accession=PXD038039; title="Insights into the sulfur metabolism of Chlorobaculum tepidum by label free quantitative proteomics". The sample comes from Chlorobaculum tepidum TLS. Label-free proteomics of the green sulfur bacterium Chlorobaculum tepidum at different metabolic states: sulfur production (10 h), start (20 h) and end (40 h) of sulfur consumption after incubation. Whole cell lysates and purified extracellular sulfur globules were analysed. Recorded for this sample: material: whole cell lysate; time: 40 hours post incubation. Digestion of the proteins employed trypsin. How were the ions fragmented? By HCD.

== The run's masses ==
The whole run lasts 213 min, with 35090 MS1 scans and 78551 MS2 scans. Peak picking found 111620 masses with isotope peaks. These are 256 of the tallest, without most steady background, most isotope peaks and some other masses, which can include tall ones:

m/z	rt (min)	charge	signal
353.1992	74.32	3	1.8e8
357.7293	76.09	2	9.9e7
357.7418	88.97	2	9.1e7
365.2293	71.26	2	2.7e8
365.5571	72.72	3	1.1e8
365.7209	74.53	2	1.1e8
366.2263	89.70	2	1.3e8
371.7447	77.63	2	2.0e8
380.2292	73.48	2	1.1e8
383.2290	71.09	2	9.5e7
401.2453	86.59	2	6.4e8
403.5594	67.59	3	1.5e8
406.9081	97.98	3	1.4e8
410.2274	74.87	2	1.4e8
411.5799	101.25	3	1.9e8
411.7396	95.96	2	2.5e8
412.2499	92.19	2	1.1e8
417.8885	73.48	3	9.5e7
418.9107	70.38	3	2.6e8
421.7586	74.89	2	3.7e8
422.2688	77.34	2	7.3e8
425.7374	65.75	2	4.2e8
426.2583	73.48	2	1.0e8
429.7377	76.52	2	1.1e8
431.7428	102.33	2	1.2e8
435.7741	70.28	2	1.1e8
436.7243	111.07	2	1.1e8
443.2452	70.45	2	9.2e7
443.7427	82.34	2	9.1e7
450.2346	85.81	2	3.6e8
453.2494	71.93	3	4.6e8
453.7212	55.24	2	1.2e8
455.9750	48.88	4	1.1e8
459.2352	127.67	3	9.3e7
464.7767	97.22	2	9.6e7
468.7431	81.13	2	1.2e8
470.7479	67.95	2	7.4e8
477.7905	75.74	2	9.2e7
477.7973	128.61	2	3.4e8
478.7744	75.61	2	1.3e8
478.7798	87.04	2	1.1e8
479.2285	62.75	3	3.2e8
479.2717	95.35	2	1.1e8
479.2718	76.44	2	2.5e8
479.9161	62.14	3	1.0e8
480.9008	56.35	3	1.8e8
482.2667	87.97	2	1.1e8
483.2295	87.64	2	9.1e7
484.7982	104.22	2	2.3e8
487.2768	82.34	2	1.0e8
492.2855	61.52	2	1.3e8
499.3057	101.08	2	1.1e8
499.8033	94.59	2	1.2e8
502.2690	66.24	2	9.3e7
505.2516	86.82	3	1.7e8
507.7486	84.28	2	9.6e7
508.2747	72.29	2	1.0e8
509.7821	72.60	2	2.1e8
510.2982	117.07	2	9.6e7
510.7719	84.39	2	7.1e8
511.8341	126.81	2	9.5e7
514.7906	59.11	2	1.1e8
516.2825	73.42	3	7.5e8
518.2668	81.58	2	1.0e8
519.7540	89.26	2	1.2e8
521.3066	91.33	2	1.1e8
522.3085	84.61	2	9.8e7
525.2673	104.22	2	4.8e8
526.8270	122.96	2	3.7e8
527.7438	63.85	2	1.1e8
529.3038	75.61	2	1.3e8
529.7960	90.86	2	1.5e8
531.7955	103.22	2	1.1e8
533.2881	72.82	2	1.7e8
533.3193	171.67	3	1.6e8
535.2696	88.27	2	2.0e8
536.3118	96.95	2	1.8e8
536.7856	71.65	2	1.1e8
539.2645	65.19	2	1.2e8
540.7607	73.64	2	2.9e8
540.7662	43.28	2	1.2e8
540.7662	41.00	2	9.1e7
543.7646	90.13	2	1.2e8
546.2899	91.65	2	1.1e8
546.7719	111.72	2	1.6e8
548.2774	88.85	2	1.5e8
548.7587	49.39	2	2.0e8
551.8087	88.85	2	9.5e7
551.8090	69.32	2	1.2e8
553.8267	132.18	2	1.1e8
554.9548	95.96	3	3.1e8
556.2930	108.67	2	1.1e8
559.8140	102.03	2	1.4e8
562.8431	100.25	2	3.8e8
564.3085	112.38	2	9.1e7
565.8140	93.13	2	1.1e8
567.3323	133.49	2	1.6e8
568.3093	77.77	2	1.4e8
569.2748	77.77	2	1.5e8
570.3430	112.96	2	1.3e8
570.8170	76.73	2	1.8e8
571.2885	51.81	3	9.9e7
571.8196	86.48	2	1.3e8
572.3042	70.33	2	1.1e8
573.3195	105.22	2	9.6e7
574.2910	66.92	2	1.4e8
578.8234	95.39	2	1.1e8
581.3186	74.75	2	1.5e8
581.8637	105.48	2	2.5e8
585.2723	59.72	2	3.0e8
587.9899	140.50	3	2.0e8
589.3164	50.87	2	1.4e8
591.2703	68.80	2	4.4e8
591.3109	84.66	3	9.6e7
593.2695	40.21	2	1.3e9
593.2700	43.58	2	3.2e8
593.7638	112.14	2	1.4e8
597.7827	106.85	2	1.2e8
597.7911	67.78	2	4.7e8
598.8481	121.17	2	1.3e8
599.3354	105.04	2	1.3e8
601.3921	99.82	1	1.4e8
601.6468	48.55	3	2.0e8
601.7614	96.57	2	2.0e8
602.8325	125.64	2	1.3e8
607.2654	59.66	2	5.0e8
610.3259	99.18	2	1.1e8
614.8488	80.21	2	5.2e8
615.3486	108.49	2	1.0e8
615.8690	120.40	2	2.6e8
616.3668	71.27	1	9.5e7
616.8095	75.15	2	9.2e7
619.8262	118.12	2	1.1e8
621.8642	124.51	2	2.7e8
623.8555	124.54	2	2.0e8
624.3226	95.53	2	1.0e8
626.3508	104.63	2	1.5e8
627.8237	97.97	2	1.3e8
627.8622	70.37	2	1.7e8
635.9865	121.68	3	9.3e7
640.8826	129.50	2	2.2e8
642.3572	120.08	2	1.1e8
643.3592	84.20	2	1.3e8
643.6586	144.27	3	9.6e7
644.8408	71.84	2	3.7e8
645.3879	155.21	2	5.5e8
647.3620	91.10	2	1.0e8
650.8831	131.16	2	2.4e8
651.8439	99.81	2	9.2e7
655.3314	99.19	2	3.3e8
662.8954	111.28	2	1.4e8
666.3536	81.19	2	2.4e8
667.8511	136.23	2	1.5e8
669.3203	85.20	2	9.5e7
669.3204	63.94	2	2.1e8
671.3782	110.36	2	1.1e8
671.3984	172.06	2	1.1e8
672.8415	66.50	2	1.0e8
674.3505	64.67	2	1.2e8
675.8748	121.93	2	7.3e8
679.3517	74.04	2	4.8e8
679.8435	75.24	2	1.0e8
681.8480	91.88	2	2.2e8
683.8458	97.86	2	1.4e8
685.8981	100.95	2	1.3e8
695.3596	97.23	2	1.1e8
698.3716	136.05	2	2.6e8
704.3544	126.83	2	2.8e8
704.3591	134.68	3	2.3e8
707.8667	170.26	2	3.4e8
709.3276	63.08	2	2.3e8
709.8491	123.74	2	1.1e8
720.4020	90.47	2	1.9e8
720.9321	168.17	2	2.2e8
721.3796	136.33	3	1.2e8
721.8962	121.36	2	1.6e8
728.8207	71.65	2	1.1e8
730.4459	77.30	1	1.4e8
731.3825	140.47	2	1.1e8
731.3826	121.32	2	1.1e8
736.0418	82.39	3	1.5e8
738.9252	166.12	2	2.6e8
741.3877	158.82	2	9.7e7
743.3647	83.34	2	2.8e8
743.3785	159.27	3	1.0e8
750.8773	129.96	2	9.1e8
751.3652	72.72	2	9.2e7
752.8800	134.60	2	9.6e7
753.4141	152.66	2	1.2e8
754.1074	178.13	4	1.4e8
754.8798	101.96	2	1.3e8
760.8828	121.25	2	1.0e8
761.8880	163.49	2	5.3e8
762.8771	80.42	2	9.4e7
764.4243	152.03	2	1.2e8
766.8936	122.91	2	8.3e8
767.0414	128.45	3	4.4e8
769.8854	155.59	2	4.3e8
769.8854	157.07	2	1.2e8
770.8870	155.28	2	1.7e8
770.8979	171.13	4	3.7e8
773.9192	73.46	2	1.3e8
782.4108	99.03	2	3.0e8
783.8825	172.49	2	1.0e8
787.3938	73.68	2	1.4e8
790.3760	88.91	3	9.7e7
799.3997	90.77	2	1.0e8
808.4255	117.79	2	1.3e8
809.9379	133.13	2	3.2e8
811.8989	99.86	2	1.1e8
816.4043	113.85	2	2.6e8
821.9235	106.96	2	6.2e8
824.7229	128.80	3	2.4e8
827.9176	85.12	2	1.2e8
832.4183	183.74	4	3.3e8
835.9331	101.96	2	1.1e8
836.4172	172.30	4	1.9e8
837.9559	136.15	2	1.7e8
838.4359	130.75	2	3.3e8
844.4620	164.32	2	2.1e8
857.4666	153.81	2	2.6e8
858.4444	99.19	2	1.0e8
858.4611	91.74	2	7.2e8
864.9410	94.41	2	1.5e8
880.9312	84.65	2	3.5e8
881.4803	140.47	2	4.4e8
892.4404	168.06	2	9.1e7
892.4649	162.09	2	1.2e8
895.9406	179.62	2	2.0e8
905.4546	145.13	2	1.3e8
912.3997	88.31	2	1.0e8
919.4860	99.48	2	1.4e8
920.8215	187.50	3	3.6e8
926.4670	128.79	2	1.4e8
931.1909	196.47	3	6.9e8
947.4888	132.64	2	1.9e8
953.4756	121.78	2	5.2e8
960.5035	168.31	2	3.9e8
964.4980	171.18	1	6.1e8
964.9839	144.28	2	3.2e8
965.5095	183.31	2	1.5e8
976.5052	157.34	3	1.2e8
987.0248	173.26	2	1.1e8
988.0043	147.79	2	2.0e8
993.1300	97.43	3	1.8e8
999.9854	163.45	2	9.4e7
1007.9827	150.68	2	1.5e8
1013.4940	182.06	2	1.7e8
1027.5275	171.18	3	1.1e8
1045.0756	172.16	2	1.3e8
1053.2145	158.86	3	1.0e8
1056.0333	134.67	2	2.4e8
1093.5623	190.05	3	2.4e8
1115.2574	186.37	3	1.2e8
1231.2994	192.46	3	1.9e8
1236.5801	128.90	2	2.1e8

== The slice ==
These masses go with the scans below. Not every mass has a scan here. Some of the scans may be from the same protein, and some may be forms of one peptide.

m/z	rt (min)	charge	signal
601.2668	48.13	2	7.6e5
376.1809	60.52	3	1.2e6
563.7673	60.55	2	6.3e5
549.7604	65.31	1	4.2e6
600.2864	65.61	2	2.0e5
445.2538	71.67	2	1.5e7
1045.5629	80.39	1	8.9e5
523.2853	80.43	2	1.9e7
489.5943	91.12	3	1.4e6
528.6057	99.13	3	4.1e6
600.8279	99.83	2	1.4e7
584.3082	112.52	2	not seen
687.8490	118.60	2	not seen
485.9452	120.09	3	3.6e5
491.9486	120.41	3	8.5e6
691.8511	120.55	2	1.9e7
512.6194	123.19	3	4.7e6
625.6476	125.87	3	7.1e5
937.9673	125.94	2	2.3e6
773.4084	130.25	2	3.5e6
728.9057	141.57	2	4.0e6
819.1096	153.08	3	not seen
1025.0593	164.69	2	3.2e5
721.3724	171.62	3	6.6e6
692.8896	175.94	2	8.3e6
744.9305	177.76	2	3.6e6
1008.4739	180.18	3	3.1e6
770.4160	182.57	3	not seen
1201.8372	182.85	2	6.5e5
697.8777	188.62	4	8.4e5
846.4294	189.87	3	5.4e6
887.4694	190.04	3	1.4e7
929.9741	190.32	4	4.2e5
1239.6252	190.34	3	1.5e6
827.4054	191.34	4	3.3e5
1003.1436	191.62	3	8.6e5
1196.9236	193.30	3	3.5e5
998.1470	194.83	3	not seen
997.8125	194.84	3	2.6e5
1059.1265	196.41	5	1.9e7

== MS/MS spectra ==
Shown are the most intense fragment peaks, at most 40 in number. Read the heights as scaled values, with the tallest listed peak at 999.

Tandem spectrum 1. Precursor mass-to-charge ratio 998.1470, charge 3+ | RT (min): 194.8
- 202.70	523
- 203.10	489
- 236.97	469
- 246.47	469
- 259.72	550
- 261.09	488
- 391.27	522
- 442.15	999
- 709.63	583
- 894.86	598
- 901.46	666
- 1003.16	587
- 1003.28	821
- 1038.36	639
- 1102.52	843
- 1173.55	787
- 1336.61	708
Likeliest peptide: HSLGFPYVLPDNDLSYAGNFLSMMFR at M+1 60%; else none of these 40%
Source protein: Citrate synthase (gltA, Q8KBF3), if the peptide is right
Annotated peaks:
ion	m/z
int PDND	442.15
b8	901.46
y9	1102.52
y10	1173.55
y11	1336.61

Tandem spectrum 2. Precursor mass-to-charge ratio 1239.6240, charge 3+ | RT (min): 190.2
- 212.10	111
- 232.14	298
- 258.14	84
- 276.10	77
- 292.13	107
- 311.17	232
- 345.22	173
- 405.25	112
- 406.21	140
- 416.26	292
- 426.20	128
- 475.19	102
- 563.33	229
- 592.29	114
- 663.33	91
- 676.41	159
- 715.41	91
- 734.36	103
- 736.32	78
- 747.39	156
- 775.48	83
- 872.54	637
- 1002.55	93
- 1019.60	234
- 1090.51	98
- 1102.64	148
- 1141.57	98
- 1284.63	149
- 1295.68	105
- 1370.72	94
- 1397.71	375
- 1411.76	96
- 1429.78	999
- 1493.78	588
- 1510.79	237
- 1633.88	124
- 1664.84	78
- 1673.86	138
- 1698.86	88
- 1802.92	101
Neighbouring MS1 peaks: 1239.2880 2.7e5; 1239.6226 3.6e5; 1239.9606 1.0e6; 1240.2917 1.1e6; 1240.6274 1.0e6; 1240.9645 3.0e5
Likeliest peptide: KLYPNVDFYSGLIYQAM[Oxidation]GFPTEM[Oxidation]FPVLFAIGR 99%
Source protein: Citrate synthase (gltA, Q8KBF3)
Annotated peaks:
ion	m/z
int PN	212.10
y2	232.14
int SGL	258.14
int AM[Oxidation]G	276.10
int YQ	292.13
int PNV	311.17
y3	345.22
b3	405.25
y4	416.26
int PNVD	426.20
int PTEM[Oxidation]	475.19
y5	563.33
y6	676.41
b6	715.41
int PNVDFY	736.32
y13++	747.39
y7	775.48
y8	872.54
y9	1019.60
y10-CH4SO	1102.64
b11	1284.63
y11	1295.68
b12	1397.71
y13-CH4SO	1429.78
y13	1493.78
b13	1510.79
y15-CH4SO	1633.88
b14	1673.86

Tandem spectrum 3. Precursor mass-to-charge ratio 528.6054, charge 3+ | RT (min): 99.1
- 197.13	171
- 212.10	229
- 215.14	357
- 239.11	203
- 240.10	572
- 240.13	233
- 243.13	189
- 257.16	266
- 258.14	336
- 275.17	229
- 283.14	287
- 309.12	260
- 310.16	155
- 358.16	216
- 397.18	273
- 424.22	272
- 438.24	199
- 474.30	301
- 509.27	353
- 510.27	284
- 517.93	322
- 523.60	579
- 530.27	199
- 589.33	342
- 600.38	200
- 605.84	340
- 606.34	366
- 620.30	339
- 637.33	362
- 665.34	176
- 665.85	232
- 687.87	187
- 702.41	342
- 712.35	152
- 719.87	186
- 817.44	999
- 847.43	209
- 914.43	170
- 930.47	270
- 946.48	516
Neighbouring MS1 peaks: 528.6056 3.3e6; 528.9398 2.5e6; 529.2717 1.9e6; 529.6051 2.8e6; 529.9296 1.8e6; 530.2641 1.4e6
Likeliest peptide: no peptide assigned

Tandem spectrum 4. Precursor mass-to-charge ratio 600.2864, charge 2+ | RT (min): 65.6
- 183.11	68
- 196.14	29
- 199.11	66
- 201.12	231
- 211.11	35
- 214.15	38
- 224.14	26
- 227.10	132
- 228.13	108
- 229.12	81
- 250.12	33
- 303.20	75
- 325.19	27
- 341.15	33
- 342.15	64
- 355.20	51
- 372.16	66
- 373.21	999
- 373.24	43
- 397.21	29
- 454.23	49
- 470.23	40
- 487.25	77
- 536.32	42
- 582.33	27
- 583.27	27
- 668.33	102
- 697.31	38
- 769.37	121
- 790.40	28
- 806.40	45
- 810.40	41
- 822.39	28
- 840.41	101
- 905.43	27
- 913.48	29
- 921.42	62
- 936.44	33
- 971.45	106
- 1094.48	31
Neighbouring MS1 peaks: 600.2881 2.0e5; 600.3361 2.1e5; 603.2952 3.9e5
Likeliest peptide: EVMATSYDGVK 99%
Source protein: prolyl oligopeptidase (CT1301, Q8KCV9)
Annotated peaks:
ion	m/z
a2	201.12
b2-H2O	211.11
b2	229.12
y3	303.20
b3-H2O	342.15
y6	668.33
y7	769.37
y8-H2O	822.39
y8	840.41
y9	971.45

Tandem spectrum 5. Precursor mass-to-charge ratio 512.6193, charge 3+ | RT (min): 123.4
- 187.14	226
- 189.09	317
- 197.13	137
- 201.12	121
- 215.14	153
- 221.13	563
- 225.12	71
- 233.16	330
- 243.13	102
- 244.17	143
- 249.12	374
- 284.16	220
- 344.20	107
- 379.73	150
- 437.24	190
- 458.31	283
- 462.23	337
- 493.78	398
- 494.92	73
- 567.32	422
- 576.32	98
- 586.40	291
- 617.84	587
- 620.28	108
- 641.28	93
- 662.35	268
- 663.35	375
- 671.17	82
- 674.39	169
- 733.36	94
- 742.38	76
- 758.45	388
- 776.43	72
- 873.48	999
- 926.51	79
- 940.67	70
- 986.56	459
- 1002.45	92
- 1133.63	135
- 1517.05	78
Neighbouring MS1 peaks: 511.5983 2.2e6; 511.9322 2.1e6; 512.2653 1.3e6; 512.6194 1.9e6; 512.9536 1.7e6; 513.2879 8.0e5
Likeliest peptide: STITFIDGDKGILR 99%
Source protein: Citrate synthase (gltA, Q8KBF3)
Annotated peaks:
ion	m/z
int TI-CO	187.14
b2	189.09
int TI-H2O	197.13
int TI	215.14
int TF-CO	221.13
int TF	249.12
b3-H2O	284.16
y7++	379.73
y8++	437.24
y4	458.31
y9++	493.78
y10++	567.32
y5	586.40
y11++	617.84
y12++	674.39
y7	758.45
y8	873.48
y9	986.56
y10	1133.63

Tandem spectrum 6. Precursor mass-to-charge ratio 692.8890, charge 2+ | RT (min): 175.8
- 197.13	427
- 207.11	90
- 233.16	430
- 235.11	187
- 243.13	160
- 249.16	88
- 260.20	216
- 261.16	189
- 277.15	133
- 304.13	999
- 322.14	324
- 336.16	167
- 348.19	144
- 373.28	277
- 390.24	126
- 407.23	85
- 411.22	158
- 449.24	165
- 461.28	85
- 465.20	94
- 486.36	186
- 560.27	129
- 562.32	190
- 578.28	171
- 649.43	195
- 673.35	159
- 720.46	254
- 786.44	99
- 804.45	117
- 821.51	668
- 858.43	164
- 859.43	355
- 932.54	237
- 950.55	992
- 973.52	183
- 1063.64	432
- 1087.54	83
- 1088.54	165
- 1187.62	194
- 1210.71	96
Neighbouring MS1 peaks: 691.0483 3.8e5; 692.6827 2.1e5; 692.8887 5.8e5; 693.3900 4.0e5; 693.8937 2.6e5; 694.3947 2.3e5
Likeliest peptide: SSFLETAYLLIK 99%
Source protein: Citrate synthase (gltA, Q8KBF3)
Annotated peaks:
ion	m/z
int SF-CO	207.11
int FL-CO	233.16
int SF	235.11
int LE	243.13
int YL-CO	249.16
y2	260.20
int FL	261.16
int YL	277.15
b3-H2O	304.13
b3	322.14
int TAY	336.16
int SFL	348.19
y3	373.28
int YLL	390.24
int TAYL	449.24
int AYLL	461.28
int ETAY	465.20
y4	486.36
y5	649.43
y6	720.46
y7	821.51
y8-H2O	932.54
y8	950.55
y9	1063.64
y10	1210.71

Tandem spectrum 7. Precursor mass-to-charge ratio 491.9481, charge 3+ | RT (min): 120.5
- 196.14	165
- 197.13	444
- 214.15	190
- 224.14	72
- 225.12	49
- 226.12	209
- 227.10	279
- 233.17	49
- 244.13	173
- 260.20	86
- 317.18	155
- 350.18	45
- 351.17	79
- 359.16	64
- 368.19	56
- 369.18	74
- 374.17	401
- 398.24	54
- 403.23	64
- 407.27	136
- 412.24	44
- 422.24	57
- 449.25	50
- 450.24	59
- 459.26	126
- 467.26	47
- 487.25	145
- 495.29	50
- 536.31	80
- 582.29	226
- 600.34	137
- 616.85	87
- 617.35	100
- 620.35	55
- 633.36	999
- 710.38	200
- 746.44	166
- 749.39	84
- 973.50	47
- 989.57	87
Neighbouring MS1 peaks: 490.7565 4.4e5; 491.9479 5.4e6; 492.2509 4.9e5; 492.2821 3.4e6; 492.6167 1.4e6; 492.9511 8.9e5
Likeliest peptide: QIGSVDKIPEFIK 99%
Source protein: Citrate synthase (gltA, Q8KBF3)
Annotated peaks:
ion	m/z
a2	214.15
b2-H2O	224.14
b2-NH3	225.12
int PE	227.10
int DK	244.13
y2	260.20
y5++	317.18
int GSVD	359.16
b4-H2O	368.19
b4-NH3	369.18
int PEF	374.17
y3	407.27
b8-H2O++	412.24
b5-H2O	467.26
int IPEF	487.25
y8++	495.29
y4	536.31
b6-H2O	582.29
y11++	616.85
y11++ 13C	617.35
y5	633.36
b7-H2O	710.38
y6	746.44
y8	989.57

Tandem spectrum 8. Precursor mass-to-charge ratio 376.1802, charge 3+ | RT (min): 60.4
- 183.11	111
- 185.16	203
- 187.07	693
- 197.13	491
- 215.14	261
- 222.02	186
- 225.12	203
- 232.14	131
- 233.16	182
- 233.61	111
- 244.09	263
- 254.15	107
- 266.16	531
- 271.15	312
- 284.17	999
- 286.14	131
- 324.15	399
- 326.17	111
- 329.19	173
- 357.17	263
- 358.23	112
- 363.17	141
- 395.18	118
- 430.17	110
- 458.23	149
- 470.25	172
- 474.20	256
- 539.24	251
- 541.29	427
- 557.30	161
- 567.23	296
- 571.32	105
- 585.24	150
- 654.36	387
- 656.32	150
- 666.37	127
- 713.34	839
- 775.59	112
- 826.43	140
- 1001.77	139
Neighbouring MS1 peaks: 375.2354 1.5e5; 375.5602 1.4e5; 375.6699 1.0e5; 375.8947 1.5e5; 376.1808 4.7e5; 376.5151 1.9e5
Likeliest peptide: GGGELGDAWHK 99%
Source protein: prolyl oligopeptidase (CT1301, Q8KCV9)
Annotated peaks:
ion	m/z
int GGE	244.09
y2-H2O	266.16
y4++	271.15
y2	284.17
int LGD	286.14
y6++	357.17
int AWH	395.18
int GDAW	430.17
y3	470.25
y4	541.29
y5	656.32
y6	713.34
y7	826.43

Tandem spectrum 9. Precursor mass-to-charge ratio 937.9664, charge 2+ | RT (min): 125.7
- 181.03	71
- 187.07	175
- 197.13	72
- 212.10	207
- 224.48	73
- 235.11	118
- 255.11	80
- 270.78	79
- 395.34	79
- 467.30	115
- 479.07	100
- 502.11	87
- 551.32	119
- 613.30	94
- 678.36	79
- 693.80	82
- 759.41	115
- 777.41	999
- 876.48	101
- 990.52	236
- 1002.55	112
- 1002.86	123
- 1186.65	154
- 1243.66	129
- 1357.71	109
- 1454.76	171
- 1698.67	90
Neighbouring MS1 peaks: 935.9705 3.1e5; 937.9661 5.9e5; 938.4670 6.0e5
Likeliest peptide: GEFSPNGPVNVPEFGTVK 99%
Source protein: prolyl oligopeptidase (CT1301, Q8KCV9)
Annotated peaks:
ion	m/z
b2	187.07
int PV	197.13
int PN	212.10
int FS	235.11
y5	551.32
y7-H2O	759.41
y7	777.41
y8	876.48
y9	990.52
y11	1186.65
y12	1243.66
y13	1357.71
y14	1454.76

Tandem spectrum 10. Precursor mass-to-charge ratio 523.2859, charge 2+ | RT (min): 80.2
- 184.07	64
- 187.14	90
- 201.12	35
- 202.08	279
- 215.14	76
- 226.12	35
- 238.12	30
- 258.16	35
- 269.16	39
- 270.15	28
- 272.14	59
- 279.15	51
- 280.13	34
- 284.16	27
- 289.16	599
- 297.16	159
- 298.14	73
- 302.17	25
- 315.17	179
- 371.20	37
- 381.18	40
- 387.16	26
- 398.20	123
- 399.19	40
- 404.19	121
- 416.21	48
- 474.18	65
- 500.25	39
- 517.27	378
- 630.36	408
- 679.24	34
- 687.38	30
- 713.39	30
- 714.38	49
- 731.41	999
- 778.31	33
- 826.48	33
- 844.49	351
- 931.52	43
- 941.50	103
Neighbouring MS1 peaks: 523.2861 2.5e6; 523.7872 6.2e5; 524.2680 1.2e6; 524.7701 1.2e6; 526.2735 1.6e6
Likeliest peptide: NSLTIIDNR 99%
Source protein: Citrate synthase (gltA, Q8KBF3)
Annotated peaks:
ion	m/z
b2-H2O	184.07
int LT-CO	187.14
int SL	201.12
b2	202.08
int LT	215.14
y2-NH3	272.14
int SLT-H2O	284.16
y2	289.16
b3-H2O	297.16
b3-NH3	298.14
int SLT	302.17
b3	315.17
y3-NH3	387.16
b4-H2O	398.20
b4-NH3	399.19
y3	404.19
b4	416.21
y4-NH3	500.25
y4	517.27
y5	630.36
y6-H2O	713.39
y6-NH3	714.38
y6	731.41
y7-H2O	826.48
y7	844.49
y8	931.52

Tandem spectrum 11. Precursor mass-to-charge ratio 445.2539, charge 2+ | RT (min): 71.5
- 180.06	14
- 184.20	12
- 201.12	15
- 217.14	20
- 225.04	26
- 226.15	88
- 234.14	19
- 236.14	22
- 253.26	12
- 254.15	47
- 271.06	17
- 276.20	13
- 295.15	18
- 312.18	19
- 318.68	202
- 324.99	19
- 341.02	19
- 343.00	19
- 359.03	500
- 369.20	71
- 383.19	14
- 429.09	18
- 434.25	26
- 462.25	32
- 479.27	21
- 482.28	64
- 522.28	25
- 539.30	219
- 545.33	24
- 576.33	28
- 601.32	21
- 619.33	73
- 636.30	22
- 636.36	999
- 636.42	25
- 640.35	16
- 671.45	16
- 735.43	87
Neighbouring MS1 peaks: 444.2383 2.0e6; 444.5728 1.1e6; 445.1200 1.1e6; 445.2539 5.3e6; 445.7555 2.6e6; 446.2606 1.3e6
Likeliest peptide: none found

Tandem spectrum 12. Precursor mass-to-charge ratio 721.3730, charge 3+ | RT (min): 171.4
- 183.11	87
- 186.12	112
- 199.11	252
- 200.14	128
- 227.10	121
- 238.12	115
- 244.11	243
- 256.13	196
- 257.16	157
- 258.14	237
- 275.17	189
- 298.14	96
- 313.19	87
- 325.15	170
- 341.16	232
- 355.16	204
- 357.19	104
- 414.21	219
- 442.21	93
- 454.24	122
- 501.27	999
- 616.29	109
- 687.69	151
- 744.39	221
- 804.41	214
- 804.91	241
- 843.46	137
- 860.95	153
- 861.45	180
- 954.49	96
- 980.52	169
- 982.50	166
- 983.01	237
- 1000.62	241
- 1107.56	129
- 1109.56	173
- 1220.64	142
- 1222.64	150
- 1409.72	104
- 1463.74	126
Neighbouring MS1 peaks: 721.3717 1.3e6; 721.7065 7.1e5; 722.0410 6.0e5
Likeliest peptide: TPGWLAQWIEHVKDPEQK 99%
Source protein: Citrate synthase (gltA, Q8KBF3)
Annotated peaks:
ion	m/z
b2	199.11
int PE	227.10
b3-H2O	238.12
int GW	244.11
b3	256.13
y2-H2O	257.16
y2-NH3	258.14
y2	275.17
int LAQ	313.19
int PGW	341.16
int PEQ	355.16
int GWL	357.19
a4	414.21
b4	442.21
int PGWL	454.24
y4	501.27
y5	616.29
y17+++	687.69
y6	744.39
y13++	804.41
y13++ 13C	804.91
y7	843.46
y14++	860.95
y14++ 13C	861.45
y8	980.52
y16++	982.50
y16++ 13C	983.01
y9	1109.56
y10	1222.64

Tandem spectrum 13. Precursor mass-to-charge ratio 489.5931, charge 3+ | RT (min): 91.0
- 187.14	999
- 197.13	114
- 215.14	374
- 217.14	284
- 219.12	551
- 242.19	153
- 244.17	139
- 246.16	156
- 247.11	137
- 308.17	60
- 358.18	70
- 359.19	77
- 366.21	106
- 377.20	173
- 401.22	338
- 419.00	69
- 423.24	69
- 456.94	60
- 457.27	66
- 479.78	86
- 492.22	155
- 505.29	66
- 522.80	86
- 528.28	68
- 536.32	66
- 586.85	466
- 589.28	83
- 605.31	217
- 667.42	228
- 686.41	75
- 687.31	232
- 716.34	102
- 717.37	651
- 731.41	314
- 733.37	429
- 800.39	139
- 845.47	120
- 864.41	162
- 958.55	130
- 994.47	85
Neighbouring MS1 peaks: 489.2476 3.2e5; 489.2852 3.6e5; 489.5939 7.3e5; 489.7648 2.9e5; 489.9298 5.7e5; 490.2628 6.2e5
Likeliest peptide: YRGYPIEQLAEK 60%; else none of these 40%
Source protein: Citrate synthase (gltA, Q8KBF3), if the peptide is right
Annotated peaks:
ion	m/z
y6++	359.19
b3	377.20
y6	717.37
b6-NH3	733.37
Looks chimeric with: VM[Oxidation]LIGHLGNDPER, 3+, precursor 489.59. Ions: b2 247.11, y3 401.22, y6 687.31, y7 800.39, y9 994.47

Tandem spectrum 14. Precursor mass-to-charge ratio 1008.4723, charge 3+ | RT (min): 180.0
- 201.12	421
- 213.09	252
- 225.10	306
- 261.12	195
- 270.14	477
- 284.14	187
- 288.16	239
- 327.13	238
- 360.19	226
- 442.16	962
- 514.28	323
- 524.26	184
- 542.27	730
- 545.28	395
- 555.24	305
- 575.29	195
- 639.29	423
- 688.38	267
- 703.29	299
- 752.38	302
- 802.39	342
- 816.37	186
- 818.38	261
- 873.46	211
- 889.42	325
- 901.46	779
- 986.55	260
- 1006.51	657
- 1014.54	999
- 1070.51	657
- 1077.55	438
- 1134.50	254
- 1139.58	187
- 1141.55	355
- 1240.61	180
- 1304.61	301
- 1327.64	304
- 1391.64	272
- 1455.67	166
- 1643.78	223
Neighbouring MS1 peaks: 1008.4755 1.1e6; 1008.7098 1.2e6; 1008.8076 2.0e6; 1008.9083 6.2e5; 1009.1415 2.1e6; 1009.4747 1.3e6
Likeliest peptide: HSLGFPYVLPDNDLSYAGNFLSM[Oxidation]M[Oxidation]FR 90%
Source protein: Citrate synthase (gltA, Q8KBF3)
Annotated peaks:
ion	m/z
b2	225.10
int PDN	327.13
int PYV	360.19
int PDND	442.16
a5	514.28
b5-H2O	524.26
b5	542.27
int PDNDL	555.24
y5-CH4SO	639.29
y5	703.29
y6-CH4SO	752.38
b7	802.39
y6	816.37
a8	873.46
b8	901.46
a9	986.55
b9	1014.54
y9-CH4SO	1070.51
y9	1134.50
y10-CH4SO	1141.55
y11-CH4SO	1304.61
y24-NH3++	1391.64

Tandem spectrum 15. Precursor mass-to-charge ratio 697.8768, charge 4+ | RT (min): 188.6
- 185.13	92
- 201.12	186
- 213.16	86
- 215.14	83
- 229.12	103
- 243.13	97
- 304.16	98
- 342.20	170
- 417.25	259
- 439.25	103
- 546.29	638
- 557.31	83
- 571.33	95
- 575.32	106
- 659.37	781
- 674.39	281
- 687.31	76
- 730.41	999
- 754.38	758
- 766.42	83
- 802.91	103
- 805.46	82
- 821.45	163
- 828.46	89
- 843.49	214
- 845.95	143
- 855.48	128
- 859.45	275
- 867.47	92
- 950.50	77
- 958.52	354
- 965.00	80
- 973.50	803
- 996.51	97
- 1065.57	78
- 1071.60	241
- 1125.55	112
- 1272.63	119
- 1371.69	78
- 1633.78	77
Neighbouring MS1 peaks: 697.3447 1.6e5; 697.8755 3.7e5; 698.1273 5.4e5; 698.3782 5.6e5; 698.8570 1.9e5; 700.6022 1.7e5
Likeliest peptide: KIAFDVFEETGRNPLLDIAIELER 99%
Source protein: Citrate synthase (gltA, Q8KBF3)
Annotated peaks:
ion	m/z
int IA	185.13
int LD-CO	201.12
int IE-CO	215.14
int LD	229.12
int IE	243.13
y2	304.16
int LLD	342.20
y3	417.25
int PLLD	439.25
y4	546.29
b5-H2O	557.31
b5	575.32
y5	659.37
b6	674.39
y6	730.41
b13++	754.38
b14++	802.91
b7	821.45
y7	843.49
y15++	855.48
b15++	859.45
b8	950.50
y8	958.52
b17-NH3++	965.00
b17++	973.50
b19++	1065.57
y9	1071.60

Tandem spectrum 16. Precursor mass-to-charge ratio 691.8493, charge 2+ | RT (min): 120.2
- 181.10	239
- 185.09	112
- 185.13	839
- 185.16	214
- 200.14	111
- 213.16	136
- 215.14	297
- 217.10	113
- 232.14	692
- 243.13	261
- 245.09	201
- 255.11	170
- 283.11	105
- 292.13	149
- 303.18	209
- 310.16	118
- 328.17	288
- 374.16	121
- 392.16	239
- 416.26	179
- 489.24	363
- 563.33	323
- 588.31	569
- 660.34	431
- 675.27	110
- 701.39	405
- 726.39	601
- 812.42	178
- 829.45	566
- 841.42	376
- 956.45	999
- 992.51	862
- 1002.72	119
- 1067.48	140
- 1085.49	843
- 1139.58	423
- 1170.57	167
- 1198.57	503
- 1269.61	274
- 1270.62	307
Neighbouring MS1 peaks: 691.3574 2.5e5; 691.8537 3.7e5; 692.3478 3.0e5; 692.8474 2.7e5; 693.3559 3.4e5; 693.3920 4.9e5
Likeliest peptide: IALEDDYFIQR 99%
Source protein: Citrate synthase (gltA, Q8KBF3)
Annotated peaks:
ion	m/z
b2	185.13
y2	303.18
y3	416.26
y4	563.33
y5	726.39
y6	841.42
y7	956.45
y8-H2O	1067.48
y8	1085.49
y9	1198.57
y10	1269.61
y10 13C	1270.62
Looks chimeric with: M[Oxidation]PFYQIVAADGR, 2+, precursor 692.34. Ions: y2 232.14, b2 245.09, b3 392.16, y5 489.24, y6 588.31, y7 701.39, y8 829.45, y9 992.51, y10 1139.58

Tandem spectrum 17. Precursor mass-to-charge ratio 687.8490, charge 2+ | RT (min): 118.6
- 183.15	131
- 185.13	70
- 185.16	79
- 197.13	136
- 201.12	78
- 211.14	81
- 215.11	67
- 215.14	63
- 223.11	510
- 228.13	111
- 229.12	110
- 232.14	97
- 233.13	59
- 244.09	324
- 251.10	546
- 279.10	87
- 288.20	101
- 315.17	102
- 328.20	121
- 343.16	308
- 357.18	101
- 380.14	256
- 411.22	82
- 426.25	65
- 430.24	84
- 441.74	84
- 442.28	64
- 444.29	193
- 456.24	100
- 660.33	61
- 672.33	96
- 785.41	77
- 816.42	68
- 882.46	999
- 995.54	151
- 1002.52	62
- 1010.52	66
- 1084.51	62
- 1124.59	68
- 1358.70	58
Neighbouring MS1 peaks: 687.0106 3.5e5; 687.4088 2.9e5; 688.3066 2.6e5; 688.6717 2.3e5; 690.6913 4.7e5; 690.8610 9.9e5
Likeliest peptide: SYELPIEN[Ammonia-loss]GTIR 70%; else none of these 30%
Source protein: Citrate synthase (gltA, Q8KBF3), if the peptide is right
Annotated peaks:
ion	m/z
int LP-CO	183.15
int TI-H2O	197.13
int LP	211.14
int TI	215.14
a2	223.11
b2	251.10
y2	288.20
b3	380.14
y8++	441.74
y6	672.33
y7	785.41
y8	882.46
y9	995.54
y10	1124.59

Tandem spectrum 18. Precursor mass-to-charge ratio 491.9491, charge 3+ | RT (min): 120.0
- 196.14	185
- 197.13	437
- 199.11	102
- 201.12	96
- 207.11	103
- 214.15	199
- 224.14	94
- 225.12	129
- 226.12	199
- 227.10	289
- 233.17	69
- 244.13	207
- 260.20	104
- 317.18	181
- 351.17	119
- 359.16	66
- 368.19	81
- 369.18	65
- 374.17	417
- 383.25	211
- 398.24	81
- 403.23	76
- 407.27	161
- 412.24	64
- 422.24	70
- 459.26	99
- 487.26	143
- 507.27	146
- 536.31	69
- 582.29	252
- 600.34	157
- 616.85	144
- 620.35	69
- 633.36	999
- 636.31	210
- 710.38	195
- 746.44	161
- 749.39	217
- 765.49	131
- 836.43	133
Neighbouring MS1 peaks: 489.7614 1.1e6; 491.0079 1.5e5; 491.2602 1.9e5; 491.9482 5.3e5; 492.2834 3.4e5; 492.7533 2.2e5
Same precursor as scan 7. Shared peaks include scan 7's y2, y3, y4, y5, y5++, y6 and y11++.
Likeliest peptide: QIGSVDKIPEFIK 99%
Source protein: Citrate synthase (gltA, Q8KBF3)
Annotated peaks:
ion	m/z
int PE-CO	199.11
a2	214.15
b2-H2O	224.14
b2-NH3	225.12
int PE	227.10
int DK	244.13
y2	260.20
y5++	317.18
int GSVD	359.16
b4-H2O	368.19
b4-NH3	369.18
int PEF	374.17
y3	407.27
b8-H2O++	412.24
int IPEF	487.26
y4	536.31
b6-H2O	582.29
y11++	616.85
y5	633.36
b7-H2O	710.38
y6	746.44

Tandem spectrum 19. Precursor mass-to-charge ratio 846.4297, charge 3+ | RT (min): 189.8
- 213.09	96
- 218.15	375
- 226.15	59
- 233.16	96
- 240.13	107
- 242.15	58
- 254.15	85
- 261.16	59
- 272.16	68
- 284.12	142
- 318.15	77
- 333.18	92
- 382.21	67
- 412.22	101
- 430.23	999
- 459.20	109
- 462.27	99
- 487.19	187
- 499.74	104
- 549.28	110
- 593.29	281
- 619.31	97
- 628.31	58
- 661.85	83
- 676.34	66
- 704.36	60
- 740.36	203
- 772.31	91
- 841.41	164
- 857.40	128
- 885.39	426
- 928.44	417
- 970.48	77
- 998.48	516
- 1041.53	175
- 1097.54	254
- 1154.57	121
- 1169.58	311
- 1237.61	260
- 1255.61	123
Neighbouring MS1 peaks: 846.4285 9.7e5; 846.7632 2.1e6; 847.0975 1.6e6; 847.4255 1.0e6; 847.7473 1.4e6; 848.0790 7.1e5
Likeliest peptide: YDAHPMGILVGTLGALSTFYPDAK 99%
Source protein: Citrate synthase (gltA, Q8KBF3)
Annotated peaks:
ion	m/z
int PD	213.09
y2	218.15
int LGA	242.15
int GTL-H2O	254.15
int GTL	272.16
int PDA	284.12
y3	333.18
y4-H2O	412.22
y4	430.23
a4	459.20
b4	487.19
b9++	499.74
b10++	549.28
y5	593.29
b12-H2O++	619.31
b12++	628.31
b14-H2O++	704.36
y6	740.36
b7	772.31
y7	841.41
a8	857.40
b8	885.39
y8	928.44
a9	970.48
b9	998.48
y9	1041.53
b10	1097.54
b11	1154.57
y11	1169.58
b12-H2O	1237.61
b12	1255.61

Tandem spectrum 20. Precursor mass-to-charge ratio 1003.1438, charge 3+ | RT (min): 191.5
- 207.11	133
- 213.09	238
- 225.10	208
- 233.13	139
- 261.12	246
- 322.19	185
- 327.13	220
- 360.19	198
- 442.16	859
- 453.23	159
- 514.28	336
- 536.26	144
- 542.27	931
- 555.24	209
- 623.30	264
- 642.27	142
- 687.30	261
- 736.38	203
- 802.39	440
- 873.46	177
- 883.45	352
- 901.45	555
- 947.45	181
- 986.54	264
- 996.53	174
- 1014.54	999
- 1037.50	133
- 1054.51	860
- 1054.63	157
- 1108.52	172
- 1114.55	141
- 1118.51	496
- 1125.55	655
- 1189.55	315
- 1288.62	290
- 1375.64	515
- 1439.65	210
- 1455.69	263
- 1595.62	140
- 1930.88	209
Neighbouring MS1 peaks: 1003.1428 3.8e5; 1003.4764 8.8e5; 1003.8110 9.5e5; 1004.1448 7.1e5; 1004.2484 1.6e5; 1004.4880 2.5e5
Compared with scan 14, this peptide measures about 15.99 Da lighter. Shared peaks include scan 14's b2, b5, b7, b8 and b9. Moved by the same mass: scan 14's y5 to 687.30, y9 to 1118.51.
Likeliest peptide: HSLGFPYVLPDNDLSYAGNFLSM[Oxidation]MFR 85%; else HSLGFPYVLPDNDLSYAGNFLSMM[Oxidation]FR 10%
Too few site-determining ions to place the modification firmly.
Source protein: Citrate synthase (gltA, Q8KBF3)
Annotated peaks for the leading candidate:
ion	m/z
int PD	213.09
b2	225.10
int PY-CO	233.13
int PY	261.12
y2	322.19
int PDN	327.13
int PYV	360.19
int PDND	442.16
y3	453.23
a5	514.28
y4-CH4SO	536.26
b5	542.27
int PDNDL	555.24
y5-CH4SO	623.30
int PDNDLS	642.27
y5	687.30
y6-CH4SO	736.38
b7	802.39
a8	873.46
b8-H2O	883.45
b8	901.45
y7	947.45
b9-H2O	996.53
b9	1014.54
y9-CH4SO	1054.51
y9	1118.51
y10-CH4SO	1125.55
y10	1189.55
y11-CH4SO	1288.62
y12-CH4SO	1375.64
y12	1439.65
b13	1455.69

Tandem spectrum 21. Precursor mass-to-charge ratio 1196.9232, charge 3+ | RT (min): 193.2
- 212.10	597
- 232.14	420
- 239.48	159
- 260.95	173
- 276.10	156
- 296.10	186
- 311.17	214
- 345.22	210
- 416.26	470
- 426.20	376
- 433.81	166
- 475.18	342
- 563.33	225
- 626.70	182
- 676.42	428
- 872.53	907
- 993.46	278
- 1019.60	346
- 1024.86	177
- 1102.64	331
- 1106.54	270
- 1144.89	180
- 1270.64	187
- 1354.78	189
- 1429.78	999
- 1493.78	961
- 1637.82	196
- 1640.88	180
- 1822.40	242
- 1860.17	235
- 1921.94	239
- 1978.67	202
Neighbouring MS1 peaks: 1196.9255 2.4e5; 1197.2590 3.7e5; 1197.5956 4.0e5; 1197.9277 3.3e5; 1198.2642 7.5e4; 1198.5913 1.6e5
Relative to scan 2, this peptide measures about 128.10 Da lighter. Shared peaks include that scan's y2, y3, y4, y5, y6, y8, y9 and y13.
Likeliest peptide: LYPNVDFYSGLIYQAM[Oxidation]GFPTEM[Oxidation]FPVLFAIGR 90%
Source protein: Citrate synthase (gltA, Q8KBF3)
Annotated peaks:
ion	m/z
y2	232.14
int AM[Oxidation]G	276.10
int PNV	311.17
y3	345.22
y4	416.26
int PNVD	426.20
int PTEM[Oxidation]	475.18
y5	563.33
y6	676.42
y8	872.53
y9	1019.60
y10-CH4SO	1102.64
y13-CH4SO	1429.78
y13	1493.78

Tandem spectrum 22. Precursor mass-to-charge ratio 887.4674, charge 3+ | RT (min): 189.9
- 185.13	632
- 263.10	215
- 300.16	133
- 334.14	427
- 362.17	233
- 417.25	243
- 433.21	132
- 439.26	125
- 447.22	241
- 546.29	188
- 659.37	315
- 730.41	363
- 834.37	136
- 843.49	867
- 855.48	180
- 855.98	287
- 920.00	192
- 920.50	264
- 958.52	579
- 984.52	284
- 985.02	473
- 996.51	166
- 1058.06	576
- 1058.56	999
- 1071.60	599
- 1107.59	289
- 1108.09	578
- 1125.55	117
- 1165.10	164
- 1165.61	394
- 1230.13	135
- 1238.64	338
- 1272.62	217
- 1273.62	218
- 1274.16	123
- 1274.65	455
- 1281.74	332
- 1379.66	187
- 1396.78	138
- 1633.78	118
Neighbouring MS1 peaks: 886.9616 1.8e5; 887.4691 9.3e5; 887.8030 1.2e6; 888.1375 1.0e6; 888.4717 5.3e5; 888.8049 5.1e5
Against scan 15, the neutral mass is about 128.10 Da lighter. The peaks in common include scan 15's y3, y5, y6, y7, y8, y9 and y15++. Moved by the same mass: scan 15's b5 to 447.22 (b4 here), b6 to 546.29 (b5 here).
Likeliest peptide: IAFDVFEETGRNPLLDIAIELER 99%
Source protein: Citrate synthase (gltA, Q8KBF3)
Annotated peaks:
ion	m/z
b2	185.13
int FD	263.10
int DIA	300.16
int AFD	334.14
int FDV	362.17
y3	417.25
int AFDV	433.21
int PLLD	439.26
b4	447.22
b5	546.29
y5	659.37
y6	730.41
y7	843.49
y15++	855.48
y15++ 13C	855.98
y16++	920.00
y16++ 13C	920.50
y8	958.52
y17++	984.52
y17++ 13C	985.02
b19++	1058.06
b19++ 13C	1058.56
y9	1071.60
y19++	1107.59
y19++ 13C	1108.09
y20++	1165.10
y20++ 13C	1165.61
y21-NH3++	1230.13
y21++	1238.64
y22++	1274.16
y11	1281.74
b12	1379.66

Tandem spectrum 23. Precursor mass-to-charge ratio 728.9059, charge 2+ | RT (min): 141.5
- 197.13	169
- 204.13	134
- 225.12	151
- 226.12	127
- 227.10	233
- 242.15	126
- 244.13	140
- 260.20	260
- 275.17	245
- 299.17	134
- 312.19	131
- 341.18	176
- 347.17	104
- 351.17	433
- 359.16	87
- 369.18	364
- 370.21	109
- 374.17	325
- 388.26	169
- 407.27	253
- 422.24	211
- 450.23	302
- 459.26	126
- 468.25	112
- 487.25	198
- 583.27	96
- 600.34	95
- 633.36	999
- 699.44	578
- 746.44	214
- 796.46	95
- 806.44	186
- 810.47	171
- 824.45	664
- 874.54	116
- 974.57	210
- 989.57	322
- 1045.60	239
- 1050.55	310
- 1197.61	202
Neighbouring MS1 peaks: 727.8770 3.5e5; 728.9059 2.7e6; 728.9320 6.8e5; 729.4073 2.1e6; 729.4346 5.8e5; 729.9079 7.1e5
Against scan 7, this peptide measures about 17.03 Da lighter. The peaks in common include scan 7's y2, y3, y5, y6 and y8.
Likeliest peptide: [Gln->pyro-Glu]-QIGSVDKIPEFIK 99%
Source protein: Citrate synthase (gltA, Q8KBF3)
Annotated peaks:
ion	m/z
a2	197.13
b2	225.12
int PE	227.10
int DK	244.13
y2	260.20
a4	341.18
b4-H2O	351.17
int GSVD	359.16
b4	369.18
int PEF	374.17
y3	407.27
b5-H2O	450.23
b5	468.25
int IPEF	487.25
b6	583.27
y5	633.36
y6	746.44
a8	796.46
b8-H2O	806.44
b8	824.45
y7	874.54
y8	989.57
b10	1050.55
b11	1197.61

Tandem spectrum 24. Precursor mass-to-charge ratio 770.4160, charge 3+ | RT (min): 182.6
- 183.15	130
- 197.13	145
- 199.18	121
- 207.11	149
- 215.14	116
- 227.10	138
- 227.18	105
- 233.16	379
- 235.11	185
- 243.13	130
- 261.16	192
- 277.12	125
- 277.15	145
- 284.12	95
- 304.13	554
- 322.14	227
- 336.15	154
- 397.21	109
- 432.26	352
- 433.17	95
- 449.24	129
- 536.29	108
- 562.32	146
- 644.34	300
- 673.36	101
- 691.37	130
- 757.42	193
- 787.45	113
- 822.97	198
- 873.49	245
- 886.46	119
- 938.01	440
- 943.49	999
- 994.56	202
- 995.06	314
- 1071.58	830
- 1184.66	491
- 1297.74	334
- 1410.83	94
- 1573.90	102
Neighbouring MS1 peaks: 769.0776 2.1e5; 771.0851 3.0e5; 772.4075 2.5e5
Relative to scan 6, this peptide measures about 924.46 Da heavier. Shared peaks include scan 6's b3. Shifted by that mass: that scan's y2 to 1184.66 (y10 here), y3 to 1297.74 (y11 here), y4 to 1410.83 (y12 here), y5 to 1573.90 (y13 here).
Likeliest peptide: SSFLETAYLLIKGELPDKER 99%
Source protein: Citrate synthase (gltA, Q8KBF3)
Annotated peaks:
ion	m/z
int LL-CO	199.18
int SF-CO	207.11
int LE-CO	215.14
int LL	227.18
int FL-CO	233.16
int SF	235.11
int LE	243.13
int FL	261.16
int YL	277.15
b3-H2O	304.13
b3	322.14
int TAY	336.15
int GELP	397.21
y3	432.26
int TAYL	449.24
y9++	536.29
y5	644.34
y6	757.42
y13++	787.45
y14++	822.97
y15++	873.49
y7	886.46
y16++	938.01
y8	943.49
y17++	994.56
y17++ 13C	995.06
y9	1071.58
y10	1184.66
y11	1297.74
y12	1410.83
y13	1573.90

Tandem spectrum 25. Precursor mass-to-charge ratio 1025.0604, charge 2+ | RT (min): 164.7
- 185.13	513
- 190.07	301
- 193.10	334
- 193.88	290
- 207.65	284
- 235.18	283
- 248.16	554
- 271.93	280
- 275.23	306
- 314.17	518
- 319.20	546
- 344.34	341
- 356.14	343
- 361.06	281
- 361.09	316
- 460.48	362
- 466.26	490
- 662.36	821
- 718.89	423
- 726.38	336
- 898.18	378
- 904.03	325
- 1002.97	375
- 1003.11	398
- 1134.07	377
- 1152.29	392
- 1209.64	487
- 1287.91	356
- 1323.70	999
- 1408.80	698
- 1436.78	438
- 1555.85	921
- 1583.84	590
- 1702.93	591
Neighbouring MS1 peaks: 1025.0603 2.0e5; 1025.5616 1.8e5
Likeliest peptide: no peptide assigned

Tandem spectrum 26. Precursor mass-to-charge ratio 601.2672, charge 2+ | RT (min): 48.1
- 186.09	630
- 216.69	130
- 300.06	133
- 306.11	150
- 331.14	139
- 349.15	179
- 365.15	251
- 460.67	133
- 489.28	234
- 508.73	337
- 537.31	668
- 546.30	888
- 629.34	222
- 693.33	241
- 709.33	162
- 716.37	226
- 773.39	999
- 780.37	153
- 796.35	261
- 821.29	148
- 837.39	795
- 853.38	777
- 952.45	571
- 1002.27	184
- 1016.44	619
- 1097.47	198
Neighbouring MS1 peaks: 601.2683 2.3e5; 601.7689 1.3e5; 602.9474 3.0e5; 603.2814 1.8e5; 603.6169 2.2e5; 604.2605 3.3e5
Likeliest peptide: none found

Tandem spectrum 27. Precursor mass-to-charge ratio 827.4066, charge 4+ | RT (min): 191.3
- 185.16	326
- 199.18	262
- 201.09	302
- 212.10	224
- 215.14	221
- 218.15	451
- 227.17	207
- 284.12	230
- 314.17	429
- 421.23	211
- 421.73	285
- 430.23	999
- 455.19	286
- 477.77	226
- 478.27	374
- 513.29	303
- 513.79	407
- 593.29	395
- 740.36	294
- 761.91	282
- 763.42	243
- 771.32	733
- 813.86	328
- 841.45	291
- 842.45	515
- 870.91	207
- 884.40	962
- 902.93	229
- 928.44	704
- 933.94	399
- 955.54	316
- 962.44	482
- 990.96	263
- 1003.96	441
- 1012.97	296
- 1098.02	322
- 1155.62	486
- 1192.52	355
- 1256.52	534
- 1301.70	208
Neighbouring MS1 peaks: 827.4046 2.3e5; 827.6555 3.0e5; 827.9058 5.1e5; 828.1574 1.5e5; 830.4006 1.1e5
Compared with scan 19, this peptide measures about 769.33 Da heavier. The peaks in common include that scan's y2, y4, y5, y6 and y8. Shifted by that mass, divided by the ion's charge: that scan's b4 to 1256.52 (b10 here), b9++ to 884.40 (b15++ here), b10++ to 933.94 (b16++ here), b12++ to 1012.97 (b18++ here).
Likeliest peptide: FM[Oxidation]DGFRYDAHPMGILVGTLGALSTFYPDAK 85%; else FMDGFRYDAHPM[Oxidation]GILVGTLGALSTFYPDAK 5%
Too few site-determining ions to place the modification firmly.
Source protein: Citrate synthase (gltA, Q8KBF3)
Annotated peaks for the leading candidate:
ion	m/z
int IL-CO	199.18
int TL	215.14
y2	218.15
int IL	227.17
int PDA	284.12
y4	430.23
y5	593.29
y6	740.36
b13++	771.32
b15++	884.40
y8	928.44
b16++	933.94
b17++	962.44
b18-H2O++	1003.96
b18++	1012.97
b20++	1098.02
b10-CH4SO	1192.52
b10	1256.52

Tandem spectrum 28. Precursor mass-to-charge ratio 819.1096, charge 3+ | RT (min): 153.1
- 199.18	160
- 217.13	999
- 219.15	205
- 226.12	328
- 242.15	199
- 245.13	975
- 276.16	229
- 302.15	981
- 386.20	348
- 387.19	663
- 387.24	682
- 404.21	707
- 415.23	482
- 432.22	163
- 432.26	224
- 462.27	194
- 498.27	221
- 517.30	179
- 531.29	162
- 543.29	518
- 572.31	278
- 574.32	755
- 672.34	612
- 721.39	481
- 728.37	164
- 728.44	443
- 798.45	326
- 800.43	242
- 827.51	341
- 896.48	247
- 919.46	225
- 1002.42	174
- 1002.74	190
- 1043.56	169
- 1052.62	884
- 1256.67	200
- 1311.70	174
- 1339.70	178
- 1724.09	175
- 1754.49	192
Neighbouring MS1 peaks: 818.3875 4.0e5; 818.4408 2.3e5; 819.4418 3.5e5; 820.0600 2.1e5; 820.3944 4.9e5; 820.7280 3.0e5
Likeliest peptide: AITERPDLFAAAM[Oxidation]PQVGVLNAVR 90%
Source protein: prolyl oligopeptidase (CT1301, Q8KCV9)
Annotated peaks:
ion	m/z
y7	728.44
y8	827.51
b8	896.48
b9	1043.56
y10	1052.62
b12	1256.67
b13-CH4SO	1339.70

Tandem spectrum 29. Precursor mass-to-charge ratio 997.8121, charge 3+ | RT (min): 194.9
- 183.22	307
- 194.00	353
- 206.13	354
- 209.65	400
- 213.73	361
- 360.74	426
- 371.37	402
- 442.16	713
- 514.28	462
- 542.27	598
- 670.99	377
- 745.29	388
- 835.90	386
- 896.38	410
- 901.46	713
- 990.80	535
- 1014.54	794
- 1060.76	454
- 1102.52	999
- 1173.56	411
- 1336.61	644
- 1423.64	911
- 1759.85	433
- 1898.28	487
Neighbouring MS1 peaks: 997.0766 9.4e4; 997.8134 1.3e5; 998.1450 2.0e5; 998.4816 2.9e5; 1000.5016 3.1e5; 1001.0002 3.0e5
Against scan 20, the neutral mass is about 16.00 Da lighter. Shared peaks include that scan's b5, b8 and b9. Shifted by that mass: scan 20's y9 to 1102.52, y10 to 1173.56, y12 to 1423.64.
Likeliest peptide: HSLGFPYVLPDNDLSYAGNFLSMMFR 90%
Source protein: Citrate synthase (gltA, Q8KBF3)
Annotated peaks:
ion	m/z
int PDND	442.16
a5	514.28
b5	542.27
b8	901.46
b9	1014.54
y9	1102.52
y10	1173.56
y11	1336.61
y12	1423.64

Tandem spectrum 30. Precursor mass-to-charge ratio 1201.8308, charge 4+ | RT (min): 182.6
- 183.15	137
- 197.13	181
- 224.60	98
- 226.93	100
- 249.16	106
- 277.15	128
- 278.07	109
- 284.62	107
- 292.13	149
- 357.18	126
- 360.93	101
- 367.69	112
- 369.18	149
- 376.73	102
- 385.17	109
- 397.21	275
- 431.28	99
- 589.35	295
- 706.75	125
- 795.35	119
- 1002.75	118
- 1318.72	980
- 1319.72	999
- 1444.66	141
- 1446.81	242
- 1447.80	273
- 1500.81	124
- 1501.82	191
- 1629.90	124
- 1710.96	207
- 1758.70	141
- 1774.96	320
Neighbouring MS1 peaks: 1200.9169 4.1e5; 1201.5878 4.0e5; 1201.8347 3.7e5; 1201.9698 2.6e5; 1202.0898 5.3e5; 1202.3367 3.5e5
Likeliest peptide: unknown

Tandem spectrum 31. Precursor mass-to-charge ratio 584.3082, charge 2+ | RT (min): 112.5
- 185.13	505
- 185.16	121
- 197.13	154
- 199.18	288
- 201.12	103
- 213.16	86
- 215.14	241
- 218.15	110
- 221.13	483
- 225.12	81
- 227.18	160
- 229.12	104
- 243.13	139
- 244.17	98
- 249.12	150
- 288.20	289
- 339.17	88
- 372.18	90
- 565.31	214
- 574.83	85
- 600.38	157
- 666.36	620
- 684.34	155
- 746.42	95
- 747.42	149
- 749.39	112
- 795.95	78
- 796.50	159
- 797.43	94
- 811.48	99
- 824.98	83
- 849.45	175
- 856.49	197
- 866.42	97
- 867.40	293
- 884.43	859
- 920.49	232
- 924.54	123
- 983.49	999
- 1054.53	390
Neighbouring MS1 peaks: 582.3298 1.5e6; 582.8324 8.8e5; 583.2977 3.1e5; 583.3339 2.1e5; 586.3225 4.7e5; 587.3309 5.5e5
Likeliest peptide: LAVW[Dioxidation]TYNIR 90%
Source protein: Citrate synthase (gltA, Q8KBF3)
Annotated peaks:
ion	m/z
b2	185.13
y2	288.20
y4	565.31
y5	666.36
y6-H2O	866.42
y6-NH3	867.40
y6	884.43
y7	983.49
y8	1054.53

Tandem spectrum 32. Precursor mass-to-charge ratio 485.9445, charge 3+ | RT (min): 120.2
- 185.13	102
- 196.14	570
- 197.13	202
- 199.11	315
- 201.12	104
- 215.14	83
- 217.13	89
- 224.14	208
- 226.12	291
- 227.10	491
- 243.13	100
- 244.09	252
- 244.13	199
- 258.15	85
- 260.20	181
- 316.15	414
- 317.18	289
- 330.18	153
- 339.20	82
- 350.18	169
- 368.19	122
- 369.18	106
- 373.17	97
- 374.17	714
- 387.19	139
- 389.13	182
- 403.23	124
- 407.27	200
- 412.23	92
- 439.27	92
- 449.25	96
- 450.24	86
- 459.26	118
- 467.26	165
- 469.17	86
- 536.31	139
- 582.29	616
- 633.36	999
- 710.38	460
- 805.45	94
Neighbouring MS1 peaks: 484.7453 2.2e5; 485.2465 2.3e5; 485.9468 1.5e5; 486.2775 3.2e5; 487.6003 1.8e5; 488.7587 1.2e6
Against scan 7, the neutral mass is about 18.01 Da lighter. Recurring here: that scan's y2, y3, y4, y5 and y5++.
Likeliest peptide: QIGS[Dehydrated]VDKIPEFIK 50%; else QIGSVD[Dehydrated]KIPEFIK 25%; else none of these 25%
Too few site-determining ions to place the modification firmly.
Source protein: Citrate synthase (gltA, Q8KBF3), if the peptide is right
Annotated peaks for the leading candidate:
ion	m/z
int PE-CO	199.11
b2-H2O	224.14
int GS[Dehydrated]V	226.12
int PE	227.10
int DK	244.13
y2	260.20
y5++	317.18
int IGS[Dehydrated]V	339.20
b4-H2O	350.18
b4	368.19
int PEF	374.17
b8-H2O++	403.23
y3	407.27
b8++	412.23
a5	439.27
b5-H2O	449.25
b5-NH3	450.24
b5	467.26
y4	536.31
b6	582.29
y5	633.36
b7	710.38
b8-H2O	805.45

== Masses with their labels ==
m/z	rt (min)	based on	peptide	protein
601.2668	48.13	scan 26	unlabelled	-
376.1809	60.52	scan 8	GGGELGDAWHK	prolyl oligopeptidase (Q8KCV9)
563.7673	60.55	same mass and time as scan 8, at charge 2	GGGELGDAWHK	prolyl oligopeptidase (Q8KCV9)
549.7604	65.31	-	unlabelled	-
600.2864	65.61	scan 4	EVMATSYDGVK	prolyl oligopeptidase (Q8KCV9)
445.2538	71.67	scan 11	unlabelled	-
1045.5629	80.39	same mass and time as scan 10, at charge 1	NSLTIIDNR	gltA
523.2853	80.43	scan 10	NSLTIIDNR	gltA
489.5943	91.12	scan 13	YRGYPIEQLAEK (uncertain)	gltA, if the peptide is right
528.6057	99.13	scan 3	unlabelled	-
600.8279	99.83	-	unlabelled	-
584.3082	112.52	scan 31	LAVW[Dioxidation]TYNIR	gltA
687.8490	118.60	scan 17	SYELPIEN[Ammonia-loss]GTIR (uncertain)	gltA, if the peptide is right
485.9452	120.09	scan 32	QIGS[Dehydrated]VDKIPEFIK (uncertain)	gltA, if the peptide is right
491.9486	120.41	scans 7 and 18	QIGSVDKIPEFIK	gltA
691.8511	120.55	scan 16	IALEDDYFIQR	gltA
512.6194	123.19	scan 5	STITFIDGDKGILR	gltA
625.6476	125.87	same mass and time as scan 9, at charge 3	GEFSPNGPVNVPEFGTVK	prolyl oligopeptidase (Q8KCV9)
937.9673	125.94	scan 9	GEFSPNGPVNVPEFGTVK	prolyl oligopeptidase (Q8KCV9)
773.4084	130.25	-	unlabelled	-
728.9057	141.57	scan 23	[Gln->pyro-Glu]-QIGSVDKIPEFIK	gltA
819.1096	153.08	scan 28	AITERPDLFAAAM[Oxidation]PQVGVLNAVR	prolyl oligopeptidase (Q8KCV9)
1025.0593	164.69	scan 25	unlabelled	-
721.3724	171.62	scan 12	TPGWLAQWIEHVKDPEQK	gltA
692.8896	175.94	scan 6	SSFLETAYLLIK	gltA
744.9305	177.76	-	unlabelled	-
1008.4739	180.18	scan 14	HSLGFPYVLPDNDLSYAGNFLSM[Oxidation]M[Oxidation]FR	gltA
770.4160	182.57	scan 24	SSFLETAYLLIKGELPDKER	gltA
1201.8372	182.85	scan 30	unlabelled	-
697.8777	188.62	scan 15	KIAFDVFEETGRNPLLDIAIELER	gltA
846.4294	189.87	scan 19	YDAHPMGILVGTLGALSTFYPDAK	gltA
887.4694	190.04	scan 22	IAFDVFEETGRNPLLDIAIELER	gltA
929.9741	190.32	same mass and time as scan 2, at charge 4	KLYPNVDFYSGLIYQAM[Oxidation]GFPTEM[Oxidation]FPVLFAIGR	gltA
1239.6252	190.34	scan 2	KLYPNVDFYSGLIYQAM[Oxidation]GFPTEM[Oxidation]FPVLFAIGR	gltA
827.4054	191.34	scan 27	FM[Oxidation]DGFRYDAHPMGILVGTLGALSTFYPDAK (site uncertain)	gltA
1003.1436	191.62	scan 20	HSLGFPYVLPDNDLSYAGNFLSM[Oxidation]MFR (site uncertain)	gltA
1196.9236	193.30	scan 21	LYPNVDFYSGLIYQAM[Oxidation]GFPTEM[Oxidation]FPVLFAIGR	gltA
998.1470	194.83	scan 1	HSLGFPYVLPDNDLSYAGNFLSMMFR at M+1 (uncertain)	gltA, if the peptide is right
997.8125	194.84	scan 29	HSLGFPYVLPDNDLSYAGNFLSMMFR	gltA
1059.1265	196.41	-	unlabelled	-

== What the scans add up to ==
- Scans 2, 5, 6, 7, 10, 12, 14, 15, 16, 18, 19, 20, 21, 22, 23, 24, 27, 29 and 31: 15 peptides of Citrate synthase (gltA, Q8KBF3). These scans cover residues 8-16, 62-75, 88-116, 128-157, 186-211, 285-297 and 326-410 of its 447 residues. Scans 1, 13, 17 and 32 may belong here too.
- Scans 4, 8, 9 and 28: 4 peptides of prolyl oligopeptidase (CT1301, Q8KCV9). These scans cover residues 434-444, 500-510 and 557-597 of its 695 residues.